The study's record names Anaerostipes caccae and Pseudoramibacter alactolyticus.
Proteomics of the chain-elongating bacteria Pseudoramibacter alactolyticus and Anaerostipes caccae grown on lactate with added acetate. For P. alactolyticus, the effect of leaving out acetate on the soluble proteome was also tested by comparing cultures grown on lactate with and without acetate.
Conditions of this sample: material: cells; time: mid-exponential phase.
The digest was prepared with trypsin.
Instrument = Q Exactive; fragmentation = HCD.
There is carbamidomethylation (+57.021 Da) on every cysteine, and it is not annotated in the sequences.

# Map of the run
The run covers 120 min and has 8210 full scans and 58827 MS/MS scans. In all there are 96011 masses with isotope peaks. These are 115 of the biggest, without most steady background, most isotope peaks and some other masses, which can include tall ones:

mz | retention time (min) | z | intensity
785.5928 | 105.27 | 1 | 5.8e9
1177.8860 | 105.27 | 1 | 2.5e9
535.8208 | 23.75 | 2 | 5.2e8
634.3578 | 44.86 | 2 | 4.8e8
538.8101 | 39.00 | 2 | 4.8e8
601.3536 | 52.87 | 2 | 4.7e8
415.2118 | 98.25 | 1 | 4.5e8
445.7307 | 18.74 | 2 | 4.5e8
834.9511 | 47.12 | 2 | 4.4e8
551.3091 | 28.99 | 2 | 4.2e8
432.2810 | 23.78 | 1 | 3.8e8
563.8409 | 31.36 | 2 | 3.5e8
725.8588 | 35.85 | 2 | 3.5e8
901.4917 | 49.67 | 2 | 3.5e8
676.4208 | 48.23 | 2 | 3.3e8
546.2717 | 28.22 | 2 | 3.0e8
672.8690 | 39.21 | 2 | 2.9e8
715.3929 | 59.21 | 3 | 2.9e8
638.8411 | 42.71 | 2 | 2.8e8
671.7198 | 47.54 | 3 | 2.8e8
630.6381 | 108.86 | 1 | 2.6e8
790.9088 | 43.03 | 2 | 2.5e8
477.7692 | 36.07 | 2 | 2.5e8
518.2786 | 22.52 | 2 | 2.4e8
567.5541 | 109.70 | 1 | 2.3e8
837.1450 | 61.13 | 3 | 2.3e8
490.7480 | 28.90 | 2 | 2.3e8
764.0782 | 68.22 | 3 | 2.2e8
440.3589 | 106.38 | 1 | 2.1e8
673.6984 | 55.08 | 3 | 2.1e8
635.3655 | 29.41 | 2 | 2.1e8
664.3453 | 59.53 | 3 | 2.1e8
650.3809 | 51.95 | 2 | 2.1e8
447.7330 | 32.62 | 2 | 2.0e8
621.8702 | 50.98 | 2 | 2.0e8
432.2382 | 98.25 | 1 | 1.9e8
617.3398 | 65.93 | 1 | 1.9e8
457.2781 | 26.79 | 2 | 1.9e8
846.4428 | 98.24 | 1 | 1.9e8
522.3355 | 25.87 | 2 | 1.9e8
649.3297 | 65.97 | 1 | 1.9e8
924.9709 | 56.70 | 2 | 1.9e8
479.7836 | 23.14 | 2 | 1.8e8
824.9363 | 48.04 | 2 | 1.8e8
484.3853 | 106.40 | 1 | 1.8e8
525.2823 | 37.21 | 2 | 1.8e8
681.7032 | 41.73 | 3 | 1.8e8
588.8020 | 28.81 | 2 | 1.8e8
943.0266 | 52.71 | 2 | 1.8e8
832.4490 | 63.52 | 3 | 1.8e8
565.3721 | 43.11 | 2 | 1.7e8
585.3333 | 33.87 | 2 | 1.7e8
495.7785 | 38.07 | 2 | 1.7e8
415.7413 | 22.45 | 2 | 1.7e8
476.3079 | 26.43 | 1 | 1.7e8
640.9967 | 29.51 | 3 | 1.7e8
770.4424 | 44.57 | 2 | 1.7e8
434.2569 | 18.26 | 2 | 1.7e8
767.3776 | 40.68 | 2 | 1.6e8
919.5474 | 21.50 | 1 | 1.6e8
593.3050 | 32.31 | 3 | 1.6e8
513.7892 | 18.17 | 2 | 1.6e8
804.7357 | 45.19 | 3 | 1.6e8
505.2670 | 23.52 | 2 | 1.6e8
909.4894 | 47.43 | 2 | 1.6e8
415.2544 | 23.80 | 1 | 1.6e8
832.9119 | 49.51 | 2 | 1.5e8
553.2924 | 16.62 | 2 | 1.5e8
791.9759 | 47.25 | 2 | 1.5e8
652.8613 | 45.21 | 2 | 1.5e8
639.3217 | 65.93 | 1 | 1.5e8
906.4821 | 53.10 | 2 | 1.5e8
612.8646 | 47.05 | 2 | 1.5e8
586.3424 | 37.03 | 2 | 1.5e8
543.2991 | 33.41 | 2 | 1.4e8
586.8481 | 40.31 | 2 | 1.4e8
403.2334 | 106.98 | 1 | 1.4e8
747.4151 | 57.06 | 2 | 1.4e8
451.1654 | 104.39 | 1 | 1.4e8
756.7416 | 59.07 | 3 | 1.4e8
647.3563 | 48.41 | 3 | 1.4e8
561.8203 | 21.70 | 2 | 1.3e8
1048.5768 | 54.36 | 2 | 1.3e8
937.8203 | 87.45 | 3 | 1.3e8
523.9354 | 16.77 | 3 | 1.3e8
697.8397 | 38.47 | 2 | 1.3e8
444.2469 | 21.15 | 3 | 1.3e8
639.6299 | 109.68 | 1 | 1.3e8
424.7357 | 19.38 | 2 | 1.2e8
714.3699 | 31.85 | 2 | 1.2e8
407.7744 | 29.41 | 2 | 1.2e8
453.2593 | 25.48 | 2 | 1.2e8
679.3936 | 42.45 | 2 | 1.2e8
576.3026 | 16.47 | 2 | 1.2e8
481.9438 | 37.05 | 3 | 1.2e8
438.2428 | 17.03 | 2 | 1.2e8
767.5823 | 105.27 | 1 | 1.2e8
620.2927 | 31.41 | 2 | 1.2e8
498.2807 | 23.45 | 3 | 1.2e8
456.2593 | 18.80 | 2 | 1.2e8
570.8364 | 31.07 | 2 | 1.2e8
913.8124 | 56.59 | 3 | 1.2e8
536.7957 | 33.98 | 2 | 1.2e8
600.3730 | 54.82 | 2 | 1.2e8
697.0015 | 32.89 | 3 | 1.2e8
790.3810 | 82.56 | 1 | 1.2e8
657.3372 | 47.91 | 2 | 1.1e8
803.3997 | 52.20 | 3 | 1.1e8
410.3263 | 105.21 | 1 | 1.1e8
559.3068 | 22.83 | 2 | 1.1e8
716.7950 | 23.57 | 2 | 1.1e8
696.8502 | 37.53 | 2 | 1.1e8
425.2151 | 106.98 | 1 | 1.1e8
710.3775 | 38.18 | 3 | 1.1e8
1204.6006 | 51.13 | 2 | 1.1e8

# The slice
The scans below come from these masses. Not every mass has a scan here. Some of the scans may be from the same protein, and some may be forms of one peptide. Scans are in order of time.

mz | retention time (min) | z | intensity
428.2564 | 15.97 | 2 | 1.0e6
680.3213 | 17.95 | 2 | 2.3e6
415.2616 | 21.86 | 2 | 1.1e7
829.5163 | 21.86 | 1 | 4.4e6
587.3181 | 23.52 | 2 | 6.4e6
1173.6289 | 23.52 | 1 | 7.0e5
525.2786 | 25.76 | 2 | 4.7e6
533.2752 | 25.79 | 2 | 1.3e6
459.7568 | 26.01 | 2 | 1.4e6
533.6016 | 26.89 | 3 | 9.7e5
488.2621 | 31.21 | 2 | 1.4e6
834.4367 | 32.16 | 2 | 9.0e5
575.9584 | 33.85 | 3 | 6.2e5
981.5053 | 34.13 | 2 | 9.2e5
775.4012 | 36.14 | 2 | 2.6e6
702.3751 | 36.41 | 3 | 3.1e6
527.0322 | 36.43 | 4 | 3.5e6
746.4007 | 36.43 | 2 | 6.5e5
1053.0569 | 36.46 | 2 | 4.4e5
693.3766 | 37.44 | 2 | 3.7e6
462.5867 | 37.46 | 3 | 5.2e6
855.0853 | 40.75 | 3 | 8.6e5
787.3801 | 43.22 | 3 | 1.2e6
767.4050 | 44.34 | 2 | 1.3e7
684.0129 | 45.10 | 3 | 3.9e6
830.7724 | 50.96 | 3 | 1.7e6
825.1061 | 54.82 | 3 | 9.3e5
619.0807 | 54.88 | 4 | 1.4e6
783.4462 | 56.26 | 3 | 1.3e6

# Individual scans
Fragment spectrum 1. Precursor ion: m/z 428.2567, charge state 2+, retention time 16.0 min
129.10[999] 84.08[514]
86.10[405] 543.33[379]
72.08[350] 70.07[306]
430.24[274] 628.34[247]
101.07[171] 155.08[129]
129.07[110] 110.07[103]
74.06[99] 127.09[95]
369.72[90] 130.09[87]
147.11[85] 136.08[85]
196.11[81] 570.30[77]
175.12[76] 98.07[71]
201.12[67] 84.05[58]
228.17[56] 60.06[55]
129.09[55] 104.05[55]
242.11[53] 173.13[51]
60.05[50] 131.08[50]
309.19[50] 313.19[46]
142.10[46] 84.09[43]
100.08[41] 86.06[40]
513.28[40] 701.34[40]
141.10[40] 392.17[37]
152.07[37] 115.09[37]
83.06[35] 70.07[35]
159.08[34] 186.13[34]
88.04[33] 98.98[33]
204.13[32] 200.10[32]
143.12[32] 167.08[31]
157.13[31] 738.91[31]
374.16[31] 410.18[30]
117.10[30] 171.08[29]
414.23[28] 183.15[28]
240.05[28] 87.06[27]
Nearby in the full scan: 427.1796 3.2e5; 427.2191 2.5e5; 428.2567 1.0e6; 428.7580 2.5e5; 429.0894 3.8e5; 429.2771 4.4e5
Marked peaks:
mz,ion
147.11,y1 +K
430.24,y3 +PW
543.33,y4 +I
200.10,b3 +AAG
313.19,b4 +L
129.10,y1-H2O
130.09,y1-NH3
115.09,a2
70.07,P immonium
84.08,K-NH3 immonium
86.10,L/I immonium
Assignment: AAGLIPWK
Probability: 35%

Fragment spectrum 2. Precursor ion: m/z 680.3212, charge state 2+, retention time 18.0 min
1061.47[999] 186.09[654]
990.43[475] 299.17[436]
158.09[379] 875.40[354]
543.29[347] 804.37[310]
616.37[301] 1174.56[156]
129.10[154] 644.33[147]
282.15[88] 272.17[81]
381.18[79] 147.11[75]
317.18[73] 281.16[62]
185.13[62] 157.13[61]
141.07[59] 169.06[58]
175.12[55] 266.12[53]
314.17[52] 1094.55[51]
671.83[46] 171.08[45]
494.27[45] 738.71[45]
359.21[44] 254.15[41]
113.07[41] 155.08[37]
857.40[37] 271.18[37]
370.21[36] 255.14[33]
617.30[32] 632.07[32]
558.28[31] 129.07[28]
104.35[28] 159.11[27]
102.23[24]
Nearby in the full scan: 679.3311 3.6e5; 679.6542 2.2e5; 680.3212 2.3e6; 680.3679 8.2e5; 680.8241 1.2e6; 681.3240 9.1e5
Marked peaks:
mz,ion
175.12,y1 +R
272.17,y2 +P
359.21,y3 +S
543.29,y5 +PS
644.33,y6 +T
804.37,y7 +C
875.40,y8 +A
990.43,y9 +D
1061.47,y10 +A
1174.56,y11 +I
186.09,b2 +NA
299.17,b3 +I
370.21,b4 +A
255.14,y2-NH3
857.40,y8-H2O
169.06,b2-NH3
281.16,b3-H2O
282.15,b3-NH3
158.09,a2
271.18,a3
157.13,internal AI-CO
185.13,internal AI
Assignment: NAIADACTPSSPR
Probability: 99%

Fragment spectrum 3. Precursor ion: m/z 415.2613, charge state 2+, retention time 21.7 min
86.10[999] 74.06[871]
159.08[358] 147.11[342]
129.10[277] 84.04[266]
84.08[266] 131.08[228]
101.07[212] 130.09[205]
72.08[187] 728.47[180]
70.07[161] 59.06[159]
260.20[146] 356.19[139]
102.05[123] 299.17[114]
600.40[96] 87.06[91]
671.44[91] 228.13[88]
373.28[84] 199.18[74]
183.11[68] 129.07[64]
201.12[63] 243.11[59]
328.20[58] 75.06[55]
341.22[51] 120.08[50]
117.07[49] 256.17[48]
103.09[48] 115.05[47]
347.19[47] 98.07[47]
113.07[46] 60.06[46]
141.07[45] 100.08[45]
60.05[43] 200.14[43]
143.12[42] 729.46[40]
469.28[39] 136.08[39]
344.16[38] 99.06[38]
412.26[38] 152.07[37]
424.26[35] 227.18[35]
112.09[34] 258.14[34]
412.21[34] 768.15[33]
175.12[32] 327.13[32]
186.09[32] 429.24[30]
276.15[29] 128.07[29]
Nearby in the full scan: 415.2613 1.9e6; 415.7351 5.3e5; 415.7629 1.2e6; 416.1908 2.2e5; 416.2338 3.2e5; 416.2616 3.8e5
Marked peaks:
mz,ion
147.11,y1 +K
260.20,y2 +L
373.28,y3 +I
600.40,y5 +NI
671.44,y6 +A
728.47,y7 +G
159.08,b2 +TG
344.16,b4 +AN
129.10,y1-H2O
130.09,y1-NH3
141.07,b2-H2O
327.13,b4-NH3
74.06,a1
131.08,a2
101.07,internal GA-CO
129.07,internal GA
186.09,internal AN
199.18,internal II-CO
200.14,internal NI-CO
227.18,internal II
228.13,internal NI
243.11,internal GAN
299.17,internal ANI
341.22,internal NII
356.19,internal GANI
84.08,K-NH3 immonium
86.10,L/I immonium
87.06,N immonium
Assignment: TGANIILK
Probability: 99%

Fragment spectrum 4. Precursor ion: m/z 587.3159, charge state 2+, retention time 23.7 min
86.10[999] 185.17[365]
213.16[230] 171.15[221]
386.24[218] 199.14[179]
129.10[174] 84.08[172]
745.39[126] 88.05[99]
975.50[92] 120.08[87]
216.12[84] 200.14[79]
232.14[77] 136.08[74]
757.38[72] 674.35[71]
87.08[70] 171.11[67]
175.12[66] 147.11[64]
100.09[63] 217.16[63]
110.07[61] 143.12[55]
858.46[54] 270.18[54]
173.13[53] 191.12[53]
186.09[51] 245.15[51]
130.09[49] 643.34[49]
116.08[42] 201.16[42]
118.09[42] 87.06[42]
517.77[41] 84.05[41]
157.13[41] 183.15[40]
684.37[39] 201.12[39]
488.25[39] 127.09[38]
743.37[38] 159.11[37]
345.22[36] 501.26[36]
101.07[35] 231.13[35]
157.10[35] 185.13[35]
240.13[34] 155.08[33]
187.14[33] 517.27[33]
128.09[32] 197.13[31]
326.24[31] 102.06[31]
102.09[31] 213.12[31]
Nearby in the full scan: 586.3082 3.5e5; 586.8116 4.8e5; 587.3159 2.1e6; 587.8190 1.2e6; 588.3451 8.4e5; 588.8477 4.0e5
Marked peaks:
mz,ion
147.11,y1 +K
386.24,y4 +PAA
501.26,y5 +D
643.34,y7 +AA
757.38,y8 +N
975.50,y10 +AF
488.25,y10^2
199.14,b2 +VV
270.18,b3 +A
129.10,y1-H2O
130.09,y1-NH3
200.14,y2-H2O
201.12,y2-NH3
171.15,a2
240.13,internal PAA
84.08,K-NH3 immonium
87.06,N immonium
120.08,F immonium
Assignment: VVAFNAADPAAK
Probability: 99%

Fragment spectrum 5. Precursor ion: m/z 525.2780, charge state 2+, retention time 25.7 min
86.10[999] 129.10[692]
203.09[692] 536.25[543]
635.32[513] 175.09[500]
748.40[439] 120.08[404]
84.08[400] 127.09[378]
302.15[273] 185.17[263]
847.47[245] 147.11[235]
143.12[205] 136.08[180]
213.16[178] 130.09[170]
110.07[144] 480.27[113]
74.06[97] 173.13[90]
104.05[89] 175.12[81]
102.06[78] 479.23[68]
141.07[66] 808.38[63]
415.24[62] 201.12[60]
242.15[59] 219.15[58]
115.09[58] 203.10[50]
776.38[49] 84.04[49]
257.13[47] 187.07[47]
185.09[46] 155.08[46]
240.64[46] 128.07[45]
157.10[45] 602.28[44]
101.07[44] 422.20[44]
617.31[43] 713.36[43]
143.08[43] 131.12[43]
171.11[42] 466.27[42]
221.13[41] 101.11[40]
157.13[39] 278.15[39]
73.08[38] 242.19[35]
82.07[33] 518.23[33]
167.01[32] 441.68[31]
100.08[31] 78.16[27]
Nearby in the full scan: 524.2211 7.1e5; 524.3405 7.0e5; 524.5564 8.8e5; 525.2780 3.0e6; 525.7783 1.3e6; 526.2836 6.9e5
Marked peaks:
mz,ion
147.11,y1 +K
278.15,y2 +M
422.20,y4 +GS
479.23,y5 +G
536.25,y6 +G
635.32,y7 +V
748.40,y8 +L
847.47,y9 +V
203.09,b2 +AM
302.15,b3 +V
415.24,b4 +L
129.10,y1-H2O
130.09,y1-NH3
518.23,y6-H2O
617.31,y7-H2O
175.09,a2
157.10,internal VG
185.17,internal VL-CO
213.16,internal VL
84.08,K-NH3 immonium
86.10,L/I immonium
101.11,K immonium
104.05,M immonium
Assignment: AMVLVGGGSMK
Probability: 99%

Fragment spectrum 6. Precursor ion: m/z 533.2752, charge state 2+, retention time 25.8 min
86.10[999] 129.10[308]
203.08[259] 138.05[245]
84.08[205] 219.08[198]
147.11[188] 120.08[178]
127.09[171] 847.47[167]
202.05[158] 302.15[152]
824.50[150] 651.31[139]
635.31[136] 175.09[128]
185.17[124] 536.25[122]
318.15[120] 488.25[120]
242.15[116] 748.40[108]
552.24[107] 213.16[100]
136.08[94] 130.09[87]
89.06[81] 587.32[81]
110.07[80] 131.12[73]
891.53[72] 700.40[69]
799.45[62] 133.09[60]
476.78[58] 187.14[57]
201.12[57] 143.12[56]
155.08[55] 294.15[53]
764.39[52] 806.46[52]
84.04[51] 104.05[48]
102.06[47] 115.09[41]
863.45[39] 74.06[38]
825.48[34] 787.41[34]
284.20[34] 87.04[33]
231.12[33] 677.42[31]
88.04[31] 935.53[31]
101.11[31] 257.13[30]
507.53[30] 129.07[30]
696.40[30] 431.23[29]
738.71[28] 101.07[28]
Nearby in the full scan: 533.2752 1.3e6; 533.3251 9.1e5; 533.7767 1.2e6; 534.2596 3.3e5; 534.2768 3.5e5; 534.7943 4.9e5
Against scan 5, this peptide measures about 15.99 Da heavier. Shared peaks include that scan's y1, y6, y7, y8 and y9. Moved by the same mass: scan 5's b2 to 219.08, b3 to 318.15, b4 to 431.23.
Marked peaks:
mz,ion
147.11,y1 +K
536.25,y6
635.31,y7 +V
748.40,y8 +L
847.47,y9 +V
219.08,b2 +AM(ox)
318.15,b3 +V
431.23,b4 +L
587.32,b6 +VG
129.10,y1-H2O
130.09,y1-NH3
231.12,y5-H2O^2
155.08,b2-CH4SO
84.08,K-NH3 immonium
86.10,L/I immonium
101.11,K immonium
104.05,M immonium
Assignment: AM(ox)VLVGGGSMK
Probability: 99%

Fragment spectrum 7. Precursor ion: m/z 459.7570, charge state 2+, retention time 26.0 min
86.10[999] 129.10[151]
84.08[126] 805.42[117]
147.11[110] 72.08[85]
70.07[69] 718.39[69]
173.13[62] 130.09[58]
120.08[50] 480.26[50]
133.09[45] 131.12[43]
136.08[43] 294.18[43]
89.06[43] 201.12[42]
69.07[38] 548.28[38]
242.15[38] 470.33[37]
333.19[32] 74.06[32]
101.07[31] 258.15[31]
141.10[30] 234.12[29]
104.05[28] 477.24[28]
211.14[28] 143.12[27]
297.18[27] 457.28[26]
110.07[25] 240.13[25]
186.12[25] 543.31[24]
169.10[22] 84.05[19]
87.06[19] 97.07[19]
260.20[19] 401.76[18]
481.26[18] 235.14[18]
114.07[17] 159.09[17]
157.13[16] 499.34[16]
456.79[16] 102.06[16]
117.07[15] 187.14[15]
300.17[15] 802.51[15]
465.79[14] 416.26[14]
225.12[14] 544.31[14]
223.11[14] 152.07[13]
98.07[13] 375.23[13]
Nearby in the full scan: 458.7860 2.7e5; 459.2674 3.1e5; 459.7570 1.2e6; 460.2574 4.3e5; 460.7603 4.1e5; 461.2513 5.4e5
Marked peaks:
mz,ion
147.11,y1 +K
333.19,y2 +W
477.24,y4 +GS
548.28,y5 +A
718.39,y7 +GL
805.42,y8 +S
201.12,b2 +IS
258.15,b3 +G
129.10,y1-H2O
130.09,y1-NH3
240.13,b3-H2O
173.13,a2
242.15,internal GLA
84.08,K-NH3 immonium
86.10,L/I immonium
159.09,W immonium
Assignment: ISGLAGSWK
Probability: 99%

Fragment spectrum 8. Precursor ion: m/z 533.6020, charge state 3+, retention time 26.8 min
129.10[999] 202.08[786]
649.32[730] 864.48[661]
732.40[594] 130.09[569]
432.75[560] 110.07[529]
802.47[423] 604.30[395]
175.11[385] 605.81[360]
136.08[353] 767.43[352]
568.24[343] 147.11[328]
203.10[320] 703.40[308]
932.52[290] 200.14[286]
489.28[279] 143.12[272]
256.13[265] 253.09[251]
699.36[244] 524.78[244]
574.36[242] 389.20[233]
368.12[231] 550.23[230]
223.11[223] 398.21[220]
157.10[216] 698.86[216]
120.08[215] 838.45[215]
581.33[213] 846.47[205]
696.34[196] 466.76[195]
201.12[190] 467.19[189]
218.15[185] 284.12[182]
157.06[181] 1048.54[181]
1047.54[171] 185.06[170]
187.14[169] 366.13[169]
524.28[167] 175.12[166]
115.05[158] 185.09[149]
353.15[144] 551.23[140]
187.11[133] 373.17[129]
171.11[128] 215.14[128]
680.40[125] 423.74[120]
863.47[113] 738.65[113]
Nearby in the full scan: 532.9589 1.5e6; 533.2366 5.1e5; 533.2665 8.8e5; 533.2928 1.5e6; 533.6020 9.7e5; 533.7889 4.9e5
Marked peaks:
mz,ion
175.12,y1 +R
489.28,y4 +NLS
604.30,y5 +D
732.40,y6 +K
932.52,y8 +SI
466.76,y8^2
1047.54,y9 +D
524.28,y9^2
605.81,y10^2 +Y
649.32,y11^2 +S
698.86,y12^2 +V
202.08,b2 +SN
185.06,b2-NH3
284.12,b3-NH3
366.13,internal SYD
136.08,Y immonium
524.78,y9^2 isotope
699.36,y12^2 isotope
1048.54,y9 isotope
Assignment: SNVSYDSIKDNLSR at M+1
Probability: 99%

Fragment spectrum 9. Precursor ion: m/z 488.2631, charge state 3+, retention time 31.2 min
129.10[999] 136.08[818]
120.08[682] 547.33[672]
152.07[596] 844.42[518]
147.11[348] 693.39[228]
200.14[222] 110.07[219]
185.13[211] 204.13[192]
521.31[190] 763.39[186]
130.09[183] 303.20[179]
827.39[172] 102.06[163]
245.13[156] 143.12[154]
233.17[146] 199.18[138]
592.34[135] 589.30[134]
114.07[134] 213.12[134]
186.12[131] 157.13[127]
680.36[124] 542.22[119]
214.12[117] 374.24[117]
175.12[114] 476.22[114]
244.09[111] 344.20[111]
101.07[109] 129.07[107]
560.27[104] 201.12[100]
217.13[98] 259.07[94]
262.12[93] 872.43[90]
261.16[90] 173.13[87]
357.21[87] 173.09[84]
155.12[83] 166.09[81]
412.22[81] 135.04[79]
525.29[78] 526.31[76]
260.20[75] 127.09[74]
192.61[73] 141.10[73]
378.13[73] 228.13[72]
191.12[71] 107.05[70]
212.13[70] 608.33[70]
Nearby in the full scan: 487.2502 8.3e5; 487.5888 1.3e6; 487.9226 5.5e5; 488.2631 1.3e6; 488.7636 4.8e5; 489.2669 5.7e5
Marked peaks: no assignments
Assignment: not identified

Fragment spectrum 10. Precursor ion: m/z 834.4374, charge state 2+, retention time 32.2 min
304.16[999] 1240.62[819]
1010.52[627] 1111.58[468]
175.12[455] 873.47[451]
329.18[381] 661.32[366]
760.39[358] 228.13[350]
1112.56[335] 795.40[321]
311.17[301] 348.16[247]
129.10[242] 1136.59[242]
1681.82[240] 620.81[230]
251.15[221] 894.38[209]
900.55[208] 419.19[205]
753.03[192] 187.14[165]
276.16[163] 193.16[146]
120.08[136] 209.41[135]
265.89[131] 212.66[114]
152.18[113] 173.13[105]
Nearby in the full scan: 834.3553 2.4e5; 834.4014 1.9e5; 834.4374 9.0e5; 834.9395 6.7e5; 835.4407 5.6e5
Marked peaks:
mz,ion
175.12,y1 +R
304.16,y2 +E
419.19,y3 +D
661.32,y5 +EI
760.39,y6 +V
873.47,y7 +L
1010.52,y8 +H
1111.58,y9 +T
1240.62,y10 +E
620.81,y10^2
228.13,b2 +LN
329.18,b3 +T
795.40,b7
1136.59,b10 +LVE
311.17,b3-H2O
251.15,internal HL
Assignment: LNTVETHLVEIDER
Probability: 99%

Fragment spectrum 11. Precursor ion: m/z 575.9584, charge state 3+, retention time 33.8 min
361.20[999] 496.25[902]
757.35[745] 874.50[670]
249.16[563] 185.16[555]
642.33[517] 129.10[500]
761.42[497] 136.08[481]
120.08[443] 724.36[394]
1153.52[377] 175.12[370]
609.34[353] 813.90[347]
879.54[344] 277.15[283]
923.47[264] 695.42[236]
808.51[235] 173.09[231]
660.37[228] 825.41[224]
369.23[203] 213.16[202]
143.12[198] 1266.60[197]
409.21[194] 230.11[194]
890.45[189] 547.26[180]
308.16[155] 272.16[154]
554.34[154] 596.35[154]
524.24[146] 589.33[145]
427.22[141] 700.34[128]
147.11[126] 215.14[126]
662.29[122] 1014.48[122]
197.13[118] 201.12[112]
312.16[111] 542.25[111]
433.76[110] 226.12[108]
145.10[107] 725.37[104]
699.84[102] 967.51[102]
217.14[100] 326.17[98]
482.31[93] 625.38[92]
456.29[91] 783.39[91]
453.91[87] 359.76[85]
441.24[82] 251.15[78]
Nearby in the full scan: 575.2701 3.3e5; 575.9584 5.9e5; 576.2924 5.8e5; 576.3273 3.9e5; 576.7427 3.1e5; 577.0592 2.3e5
Marked peaks:
mz,ion
175.12,y1 +R
361.20,y2 +W
547.26,y4 +AD
662.29,y5 +D
642.33,y11^2
699.84,y12^2 +D
757.35,y13^2 +D
813.90,y14^2 +L
213.16,b2 +VL
967.51,b9
185.16,a2
700.34,y12^2 isotope
Assignment: VLDDLRPSAPDADWR
Probability: 99%

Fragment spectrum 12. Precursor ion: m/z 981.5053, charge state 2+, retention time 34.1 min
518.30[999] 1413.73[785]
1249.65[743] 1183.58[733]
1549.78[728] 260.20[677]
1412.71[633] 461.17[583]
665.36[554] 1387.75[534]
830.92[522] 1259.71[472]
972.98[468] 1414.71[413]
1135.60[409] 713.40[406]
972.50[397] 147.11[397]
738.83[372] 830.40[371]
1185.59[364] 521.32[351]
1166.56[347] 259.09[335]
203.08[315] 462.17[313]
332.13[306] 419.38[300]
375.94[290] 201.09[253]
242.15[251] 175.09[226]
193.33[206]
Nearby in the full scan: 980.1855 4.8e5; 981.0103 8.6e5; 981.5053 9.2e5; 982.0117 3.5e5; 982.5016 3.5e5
Marked peaks:
mz,ion
147.11,y1 +K
260.20,y2 +L
1387.75,y13
203.08,b2 +MA
332.13,b3 +E
461.17,b4 +E
175.09,a2
Assignment: MAEELEGDEKTGANIILK at M+1
Probability: 90%

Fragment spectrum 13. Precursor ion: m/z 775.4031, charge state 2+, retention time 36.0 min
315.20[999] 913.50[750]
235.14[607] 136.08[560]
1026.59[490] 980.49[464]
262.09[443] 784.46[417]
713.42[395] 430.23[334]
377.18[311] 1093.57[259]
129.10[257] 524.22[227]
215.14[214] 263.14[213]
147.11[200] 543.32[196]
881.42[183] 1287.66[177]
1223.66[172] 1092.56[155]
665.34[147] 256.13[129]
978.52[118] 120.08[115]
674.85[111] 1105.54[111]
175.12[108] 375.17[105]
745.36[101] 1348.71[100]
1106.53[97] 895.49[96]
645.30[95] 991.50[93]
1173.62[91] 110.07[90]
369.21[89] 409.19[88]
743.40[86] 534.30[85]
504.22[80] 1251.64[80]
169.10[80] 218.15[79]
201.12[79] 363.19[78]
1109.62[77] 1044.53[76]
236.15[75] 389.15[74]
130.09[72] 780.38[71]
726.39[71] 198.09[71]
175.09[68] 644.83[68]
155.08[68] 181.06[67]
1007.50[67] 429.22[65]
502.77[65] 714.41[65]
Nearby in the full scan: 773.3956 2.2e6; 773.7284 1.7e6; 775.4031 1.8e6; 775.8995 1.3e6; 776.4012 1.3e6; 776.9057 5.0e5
Marked peaks:
mz,ion
147.11,y1 +K
218.15,y2 +A
315.20,y3 +P
430.23,y4 +D
543.32,y5 +I
713.42,y7 +GI
784.46,y8 +A
913.50,y9 +E
1026.59,y10 +I
1173.62,y11 +M(ox)
1287.66,y12 +N
263.14,b2 +YV
377.18,b3 +N
524.22,b4 +M(ox)
1007.50,b9
129.10,y1-H2O
130.09,y1-NH3
201.12,y2-NH3
895.49,y9-H2O
1109.62,y11-CH4SO
1223.66,y12-CH4SO
235.14,a2
743.40,parent-CH4SO^2
169.10,internal PA
262.09,internal NM(ox)
375.17,internal NM(ox)I
504.22,internal NM(ox)IE
136.08,Y immonium
Assignment: YVNM(ox)IEAGIIDPAK
Probability: 99%

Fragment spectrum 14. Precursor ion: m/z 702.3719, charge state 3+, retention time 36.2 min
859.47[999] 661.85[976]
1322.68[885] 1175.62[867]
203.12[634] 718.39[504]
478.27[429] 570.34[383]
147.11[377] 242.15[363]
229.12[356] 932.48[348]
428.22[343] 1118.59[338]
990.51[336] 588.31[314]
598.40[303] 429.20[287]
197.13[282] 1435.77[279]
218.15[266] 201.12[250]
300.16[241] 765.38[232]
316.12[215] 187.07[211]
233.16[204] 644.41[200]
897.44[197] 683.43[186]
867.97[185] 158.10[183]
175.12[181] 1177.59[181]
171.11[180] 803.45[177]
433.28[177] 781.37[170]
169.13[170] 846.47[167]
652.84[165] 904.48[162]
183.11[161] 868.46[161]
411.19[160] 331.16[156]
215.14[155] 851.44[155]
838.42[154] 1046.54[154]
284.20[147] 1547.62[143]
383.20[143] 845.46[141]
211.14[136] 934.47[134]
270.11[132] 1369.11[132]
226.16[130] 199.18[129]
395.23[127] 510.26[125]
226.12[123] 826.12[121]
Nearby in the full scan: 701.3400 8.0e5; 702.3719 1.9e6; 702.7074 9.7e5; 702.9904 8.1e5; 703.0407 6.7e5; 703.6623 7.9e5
Marked peaks:
mz,ion
147.11,y1 +K
433.28,y4 +ASK
570.34,y5 +H
683.43,y6 +I
846.47,y7 +Y
1118.59,y11
1175.62,y12 +G
588.31,y12^2
1322.68,y13 +F
661.85,y13^2
1435.77,y14 +I
718.39,y14^2
803.45,y16^2 +GI
867.97,y17^2 +E
932.48,y18^2 +E
242.15,b3 +AAV
652.84,y13-H2O^2
284.20,internal GII
300.16,internal AVE
316.12,internal EEG
429.20,internal AVEE
Assignment: AAVEEGIIFGGGSAYIHASKK
Probability: 99%

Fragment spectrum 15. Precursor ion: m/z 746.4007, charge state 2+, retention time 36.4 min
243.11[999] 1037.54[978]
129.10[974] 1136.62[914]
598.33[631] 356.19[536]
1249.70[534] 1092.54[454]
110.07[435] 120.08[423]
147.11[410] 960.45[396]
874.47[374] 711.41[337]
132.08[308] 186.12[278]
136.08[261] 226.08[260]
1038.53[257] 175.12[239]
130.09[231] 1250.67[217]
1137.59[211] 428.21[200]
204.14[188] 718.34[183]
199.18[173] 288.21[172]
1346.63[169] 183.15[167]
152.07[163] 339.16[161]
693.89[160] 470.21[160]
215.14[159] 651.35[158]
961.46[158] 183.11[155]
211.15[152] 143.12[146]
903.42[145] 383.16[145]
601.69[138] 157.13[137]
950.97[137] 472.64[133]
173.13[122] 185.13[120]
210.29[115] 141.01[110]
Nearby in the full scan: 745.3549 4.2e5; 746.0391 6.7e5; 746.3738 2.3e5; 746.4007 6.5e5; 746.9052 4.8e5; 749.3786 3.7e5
Marked peaks:
mz,ion
175.12,y1 +R
598.33,y6
711.41,y7 +L
874.47,y8 +Y
1037.54,y9 +Y
1136.62,y10 +V
1249.70,y11 +I
243.11,b2 +NQ
356.19,b3 +I
226.08,b2-NH3
339.16,b3-NH3
136.08,Y immonium
Assignment: NQIVYYLGPTPAR
Probability: 99%

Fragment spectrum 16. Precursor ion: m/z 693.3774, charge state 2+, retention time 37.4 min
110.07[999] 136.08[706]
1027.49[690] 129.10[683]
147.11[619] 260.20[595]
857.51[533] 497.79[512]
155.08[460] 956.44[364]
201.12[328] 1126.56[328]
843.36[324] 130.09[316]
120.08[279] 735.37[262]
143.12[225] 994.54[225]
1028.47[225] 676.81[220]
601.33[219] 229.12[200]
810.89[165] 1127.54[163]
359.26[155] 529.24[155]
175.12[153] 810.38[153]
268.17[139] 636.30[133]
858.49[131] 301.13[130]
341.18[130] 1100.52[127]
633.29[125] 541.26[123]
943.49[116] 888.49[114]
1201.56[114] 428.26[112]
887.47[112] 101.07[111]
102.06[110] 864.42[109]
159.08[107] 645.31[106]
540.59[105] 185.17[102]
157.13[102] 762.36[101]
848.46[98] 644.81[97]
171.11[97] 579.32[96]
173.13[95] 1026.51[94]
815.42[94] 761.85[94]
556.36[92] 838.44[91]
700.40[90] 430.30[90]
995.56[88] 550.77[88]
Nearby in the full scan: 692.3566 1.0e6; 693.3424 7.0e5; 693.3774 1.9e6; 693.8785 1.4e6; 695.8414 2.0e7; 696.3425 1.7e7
Marked peaks:
mz,ion
147.11,y1 +K
260.20,y2 +L
359.26,y3 +V
430.30,y4 +A
857.51,y9
497.79,y10^2 +H
579.32,y11^2 +Y
229.12,b2 +DL
529.24,b4 +YH
843.36,b8
956.44,b9 +L
1027.49,b10 +A
1126.56,b11 +V
129.10,y1-H2O
130.09,y1-NH3
201.12,a2
143.12,internal AV-CO
171.11,internal AV
301.13,internal YH
102.06,E immonium
110.07,H immonium
136.08,Y immonium
Assignment: DLYHGEGALAVLK
Probability: 99%

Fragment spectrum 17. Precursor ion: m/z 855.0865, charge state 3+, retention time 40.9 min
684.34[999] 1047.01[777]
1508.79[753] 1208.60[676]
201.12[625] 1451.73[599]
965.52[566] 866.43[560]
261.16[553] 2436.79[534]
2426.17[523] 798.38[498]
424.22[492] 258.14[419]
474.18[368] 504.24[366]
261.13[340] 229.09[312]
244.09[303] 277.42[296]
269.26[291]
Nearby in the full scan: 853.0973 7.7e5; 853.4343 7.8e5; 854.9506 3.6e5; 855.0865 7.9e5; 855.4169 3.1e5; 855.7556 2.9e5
Marked peaks:
mz,ion
261.16,y2 +NK
504.24,y4 +DQ
866.43,y7 +AYK
965.52,y8 +V
1208.60,y10 +NE
1047.01,y18^2
Assignment: AVNNAGEVELDLENEVAYKDQNK at M+1
Probability: 90%

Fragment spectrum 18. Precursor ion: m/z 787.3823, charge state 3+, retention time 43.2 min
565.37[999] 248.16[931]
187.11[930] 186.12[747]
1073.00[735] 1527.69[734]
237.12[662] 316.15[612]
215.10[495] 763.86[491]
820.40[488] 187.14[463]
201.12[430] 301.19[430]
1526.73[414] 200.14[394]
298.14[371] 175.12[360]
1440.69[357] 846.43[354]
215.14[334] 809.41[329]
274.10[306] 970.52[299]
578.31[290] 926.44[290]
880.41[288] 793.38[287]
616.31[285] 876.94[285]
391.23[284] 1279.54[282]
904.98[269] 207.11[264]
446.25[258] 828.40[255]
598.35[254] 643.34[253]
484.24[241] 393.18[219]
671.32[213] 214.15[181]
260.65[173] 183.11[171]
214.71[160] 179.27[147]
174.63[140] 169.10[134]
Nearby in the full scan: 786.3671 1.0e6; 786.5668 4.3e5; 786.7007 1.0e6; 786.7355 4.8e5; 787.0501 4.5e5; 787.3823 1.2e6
Marked peaks:
mz,ion
248.16,y2 +TK
763.86,y14^2
820.40,y15^2 +L
876.94,y16^2 +I
215.10,b2 +DV
316.15,b3 +T
298.14,b3-H2O
187.11,a2
Assignment: DVTYQILSGSDEGENFKLDTK at M+1
Probability: 90%

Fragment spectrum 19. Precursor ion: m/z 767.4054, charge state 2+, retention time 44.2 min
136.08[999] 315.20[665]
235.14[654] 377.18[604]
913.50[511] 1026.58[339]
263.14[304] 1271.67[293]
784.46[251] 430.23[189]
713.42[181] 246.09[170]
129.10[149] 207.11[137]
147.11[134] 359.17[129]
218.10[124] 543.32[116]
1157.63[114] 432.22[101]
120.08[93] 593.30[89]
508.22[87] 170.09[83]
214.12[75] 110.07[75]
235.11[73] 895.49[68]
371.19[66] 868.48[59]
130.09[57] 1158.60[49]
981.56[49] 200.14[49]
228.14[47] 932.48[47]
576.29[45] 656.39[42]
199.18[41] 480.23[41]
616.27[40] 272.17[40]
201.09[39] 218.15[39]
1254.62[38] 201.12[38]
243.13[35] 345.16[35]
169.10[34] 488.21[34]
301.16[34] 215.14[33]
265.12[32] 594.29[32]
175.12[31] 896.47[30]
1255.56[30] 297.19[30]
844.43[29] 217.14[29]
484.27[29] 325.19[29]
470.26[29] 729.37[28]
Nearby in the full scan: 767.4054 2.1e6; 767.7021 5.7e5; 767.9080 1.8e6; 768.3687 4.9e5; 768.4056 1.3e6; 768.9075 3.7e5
Against scan 13, the neutral mass is about 16.00 Da lighter. Recurring here: that scan's y2, y3, y4, y5, y7, y8, y9 and y10. Moved by the same mass: scan 13's b4 to 508.22, y11 to 1157.63, y12 to 1271.67.
Marked peaks:
mz,ion
147.11,y1 +K
218.15,y2 +A
315.20,y3 +P
430.23,y4 +D
543.32,y5 +I
713.42,y7 +GI
784.46,y8 +A
913.50,y9 +E
1026.58,y10 +I
1157.63,y11 +M
1271.67,y12 +N
263.14,b2 +YV
377.18,b3 +N
508.22,b4 +M
129.10,y1-H2O
130.09,y1-NH3
200.14,y2-H2O
201.12,y2-NH3
297.19,y3-H2O
895.49,y9-H2O
896.47,y9-NH3
359.17,b3-H2O
235.14,a2
480.23,a4
169.10,internal PA
201.09,internal EA
214.12,internal VN
215.14,internal IE-CO
218.10,internal NM-CO
243.13,internal IE
246.09,internal NM
345.16,internal VNM
371.19,internal IEAG
488.21,internal NMIE
136.08,Y immonium
Assignment: YVNMIEAGIIDPAK
Probability: 99%

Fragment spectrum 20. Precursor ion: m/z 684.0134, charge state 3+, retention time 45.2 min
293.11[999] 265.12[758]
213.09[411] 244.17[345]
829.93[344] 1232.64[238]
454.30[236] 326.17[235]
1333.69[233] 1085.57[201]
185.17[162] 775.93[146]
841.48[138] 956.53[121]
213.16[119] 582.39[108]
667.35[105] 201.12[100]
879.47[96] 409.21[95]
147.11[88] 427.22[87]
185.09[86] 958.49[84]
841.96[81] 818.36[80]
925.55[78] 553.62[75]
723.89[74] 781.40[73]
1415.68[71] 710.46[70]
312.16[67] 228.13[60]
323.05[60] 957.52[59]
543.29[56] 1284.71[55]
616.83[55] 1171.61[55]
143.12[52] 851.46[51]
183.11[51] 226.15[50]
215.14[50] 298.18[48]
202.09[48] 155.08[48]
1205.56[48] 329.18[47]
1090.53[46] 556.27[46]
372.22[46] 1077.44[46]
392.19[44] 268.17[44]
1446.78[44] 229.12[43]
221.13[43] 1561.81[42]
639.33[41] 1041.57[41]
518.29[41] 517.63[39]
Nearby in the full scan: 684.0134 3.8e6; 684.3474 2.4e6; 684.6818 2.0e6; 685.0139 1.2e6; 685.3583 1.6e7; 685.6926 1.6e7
Marked peaks:
mz,ion
147.11,y1 +K
244.17,y2 +P
454.30,y4 +PL
582.39,y5 +K
710.46,y6 +Q
956.53,y8 +DM
1085.57,y9 +E
543.29,y9^2
1232.64,y10 +F
616.83,y10^2
1333.69,y11 +T
667.35,y11^2
1446.78,y12 +I
723.89,y12^2
1561.81,y13 +D
781.40,y13^2
829.93,y14^2 +P
553.62,y14^3
879.47,y15^2 +V
293.11,b2 +YE
392.19,b3 +V
226.15,y2-H2O
265.12,a2
185.09,internal PD-CO
201.12,internal EV-CO
213.09,internal PD
215.14,internal IT
229.12,internal EV
312.16,internal VPD
326.17,internal EVP
427.22,internal PDIT
Assignment: YEVPDITFEDMQKPLPK
Probability: 99%

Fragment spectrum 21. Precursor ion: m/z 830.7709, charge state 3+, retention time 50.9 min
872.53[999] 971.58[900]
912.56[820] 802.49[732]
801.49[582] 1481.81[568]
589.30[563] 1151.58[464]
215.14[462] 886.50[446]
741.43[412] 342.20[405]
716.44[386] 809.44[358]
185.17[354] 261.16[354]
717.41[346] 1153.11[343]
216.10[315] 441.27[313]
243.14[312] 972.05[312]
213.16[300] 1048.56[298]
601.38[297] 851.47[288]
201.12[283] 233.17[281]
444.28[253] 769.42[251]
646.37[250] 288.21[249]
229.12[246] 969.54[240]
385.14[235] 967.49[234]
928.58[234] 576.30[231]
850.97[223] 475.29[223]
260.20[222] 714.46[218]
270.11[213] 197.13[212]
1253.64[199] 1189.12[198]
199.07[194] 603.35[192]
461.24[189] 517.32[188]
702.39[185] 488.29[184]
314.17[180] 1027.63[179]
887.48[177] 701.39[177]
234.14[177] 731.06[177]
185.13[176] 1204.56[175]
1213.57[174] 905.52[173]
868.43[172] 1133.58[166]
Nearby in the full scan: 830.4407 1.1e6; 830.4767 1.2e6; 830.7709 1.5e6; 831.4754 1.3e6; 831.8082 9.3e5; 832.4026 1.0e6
Marked peaks:
mz,ion
288.21,y2 +LR
488.29,y4 +AE
601.38,y5 +I
714.46,y6 +L
801.49,y7 +S
872.53,y8 +A
971.58,y9 +V
850.97,y16^2
886.50,y17^2 +A
1153.11,y22^2
185.13,b2 +IA
1204.56,b12
314.17,internal IAE
851.47,y16^2 isotope
Assignment: IADTM(ox)GLAGKDDGEKVASLIAELR at M+1
Probability: 90%

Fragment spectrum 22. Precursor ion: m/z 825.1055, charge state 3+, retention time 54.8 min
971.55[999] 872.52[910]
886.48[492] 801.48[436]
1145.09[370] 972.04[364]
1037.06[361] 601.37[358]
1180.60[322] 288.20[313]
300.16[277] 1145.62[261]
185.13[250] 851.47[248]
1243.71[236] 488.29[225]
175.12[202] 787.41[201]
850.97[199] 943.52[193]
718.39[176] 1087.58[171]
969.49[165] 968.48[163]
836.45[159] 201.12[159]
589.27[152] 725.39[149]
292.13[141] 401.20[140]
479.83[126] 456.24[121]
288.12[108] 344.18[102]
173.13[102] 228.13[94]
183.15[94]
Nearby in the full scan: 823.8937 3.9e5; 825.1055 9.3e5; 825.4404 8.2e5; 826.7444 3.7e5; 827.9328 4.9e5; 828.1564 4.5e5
Marked peaks:
mz,ion
175.12,y1 +R
288.20,y2 +L
488.29,y4 +AE
601.37,y5 +I
801.48,y7 +SL
872.52,y8 +A
850.97,y16^2
886.48,y17^2 +A
1037.06,y20^2 +MGL
1087.58,y21^2 +T
725.39,y21^3
1145.09,y22^2 +D
1180.60,y23^2 +A
787.41,y23^3
185.13,b2 +IA
300.16,b3 +D
401.20,b4 +T
589.27,b6 +MG
173.13,internal SL-CO
201.12,internal SL
288.12,internal ADT
851.47,y16^2 isotope
Assignment: IADTMGLAGKDDGEKVASLIAELR
Probability: 99%

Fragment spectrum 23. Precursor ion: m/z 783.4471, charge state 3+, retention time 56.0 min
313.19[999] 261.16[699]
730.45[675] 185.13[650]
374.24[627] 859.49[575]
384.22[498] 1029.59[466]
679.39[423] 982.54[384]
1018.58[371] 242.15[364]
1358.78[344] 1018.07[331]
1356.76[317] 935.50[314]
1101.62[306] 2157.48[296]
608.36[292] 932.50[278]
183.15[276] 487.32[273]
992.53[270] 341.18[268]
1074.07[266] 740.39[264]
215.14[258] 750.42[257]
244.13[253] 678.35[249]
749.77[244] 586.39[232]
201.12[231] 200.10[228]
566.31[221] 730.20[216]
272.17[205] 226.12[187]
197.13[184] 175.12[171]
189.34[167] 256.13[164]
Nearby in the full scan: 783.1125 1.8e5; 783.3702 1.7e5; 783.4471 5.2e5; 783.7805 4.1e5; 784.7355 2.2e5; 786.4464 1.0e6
Marked peaks:
mz,ion
261.16,y2 +NK
374.24,y3 +I
487.32,y4 +I
586.39,y5 +V
730.45,y7 +GS
859.49,y8 +E
1029.59,y10 +GL
1356.76,y14
982.54,y19^2
1018.07,y20^2 +A
185.13,b2 +AL
313.19,b3 +Q
384.22,b4 +A
244.13,y2-NH3
200.10,internal QA
242.15,internal LQ
608.36,internal PLFHI
679.39,internal PLFHIA
Assignment: ALQAPLFHIAANAGLEGSVIINK at M+1
Probability: 99%

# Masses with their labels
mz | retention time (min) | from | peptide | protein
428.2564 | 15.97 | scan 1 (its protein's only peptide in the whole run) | AAGLIPWK (only a guess) | rimI, if the peptide is right (rests on one peptide)
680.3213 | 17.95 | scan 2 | NAIADACTPSSPR | Alcohol dehydrogenase, iron-dependent (E6MJ68)
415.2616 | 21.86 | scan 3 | TGANIILK | groL
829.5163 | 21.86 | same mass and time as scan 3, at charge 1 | TGANIILK | groL
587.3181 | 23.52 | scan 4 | VVAFNAADPAAK | Alcohol dehydrogenase, iron-dependent (E6MJ68)
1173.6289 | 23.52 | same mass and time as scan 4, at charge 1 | VVAFNAADPAAK | Alcohol dehydrogenase, iron-dependent (E6MJ68)
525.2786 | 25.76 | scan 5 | AMVLVGGGSMK | Alcohol dehydrogenase, iron-dependent (E6MJ68)
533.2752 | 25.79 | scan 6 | AM(ox)VLVGGGSMK | Alcohol dehydrogenase, iron-dependent (E6MJ68)
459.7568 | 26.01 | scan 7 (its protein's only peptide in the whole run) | ISGLAGSWK | LytR family transcriptional regulator (B0MH11) (rests on one peptide)
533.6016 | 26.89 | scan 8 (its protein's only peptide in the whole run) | SNVSYDSIKDNLSR at M+1 | LytR family transcriptional regulator (B0MH11) (rests on one peptide)
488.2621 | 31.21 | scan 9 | unknown | -
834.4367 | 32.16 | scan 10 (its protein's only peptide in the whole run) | LNTVETHLVEIDER | t-SNARE coiled-coil homology domain-containing protein (B0M9I2) (rests on one peptide)
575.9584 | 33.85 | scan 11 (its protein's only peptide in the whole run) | VLDDLRPSAPDADWR | Flavodoxin (E6MK49) (rests on one peptide)
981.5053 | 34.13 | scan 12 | MAEELEGDEKTGANIILK at M+1 | groL
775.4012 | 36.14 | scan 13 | YVNM(ox)IEAGIIDPAK | groL
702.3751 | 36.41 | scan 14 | AAVEEGIIFGGGSAYIHASKK | groL
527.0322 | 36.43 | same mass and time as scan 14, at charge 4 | AAVEEGIIFGGGSAYIHASKK | groL
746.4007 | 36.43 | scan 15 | NQIVYYLGPTPAR | Hydrolyase, tartrate beta subunit/fumarate domain protein, Fe-S type (B0MGR9)
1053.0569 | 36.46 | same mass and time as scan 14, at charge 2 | AAVEEGIIFGGGSAYIHASKK | groL
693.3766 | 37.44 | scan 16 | DLYHGEGALAVLK | Alcohol dehydrogenase, iron-dependent (E6MJ68)
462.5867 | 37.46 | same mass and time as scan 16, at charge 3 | DLYHGEGALAVLK | Alcohol dehydrogenase, iron-dependent (E6MJ68)
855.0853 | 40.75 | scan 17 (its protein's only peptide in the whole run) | AVNNAGEVELDLENEVAYKDQNK at M+1 | LytR family transcriptional regulator (B0MH11) (rests on one peptide)
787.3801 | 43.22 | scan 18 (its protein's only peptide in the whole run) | DVTYQILSGSDEGENFKLDTK at M+1 | LytR family transcriptional regulator (B0MH11) (rests on one peptide)
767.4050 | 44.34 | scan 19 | YVNMIEAGIIDPAK | groL
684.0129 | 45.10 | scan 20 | YEVPDITFEDMQKPLPK | Alcohol dehydrogenase, iron-dependent (E6MJ68)
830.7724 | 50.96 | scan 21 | IADTM(ox)GLAGKDDGEKVASLIAELR at M+1 | Alcohol dehydrogenase, iron-dependent (E6MJ68)
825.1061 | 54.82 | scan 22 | IADTMGLAGKDDGEKVASLIAELR | Alcohol dehydrogenase, iron-dependent (E6MJ68)
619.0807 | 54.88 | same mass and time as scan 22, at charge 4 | IADTMGLAGKDDGEKVASLIAELR | Alcohol dehydrogenase, iron-dependent (E6MJ68)
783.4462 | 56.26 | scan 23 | ALQAPLFHIAANAGLEGSVIINK at M+1 | groL

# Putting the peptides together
- Scans 2, 4, 5, 6, 16, 20, 21 and 22: 6 peptides of Alcohol dehydrogenase, iron-dependent (HMP0721_2053, E6MJ68, Pseudoramibacter alactolyticus). These scans cover residues 19-31, 38-48, 116-132, 297-308, 314-337 and 379-391 of its 413 residues.
- Scans 3, 12, 13, 14, 19 and 23: 5 peptides of Chaperonin GroEL (groL, B0MGN8, Anaerostipes caccae). These scans cover residues 403-423, 427-467 and 484-497 of its 542 residues.
- Scans 7, 8, 17 and 18: 4 peptides of LytR family transcriptional regulator (ANACAC_03248, B0MH11, Anaerostipes caccae). These scans cover residues 156-178, 248-261, 269-289 and 345-353 of its 420 residues.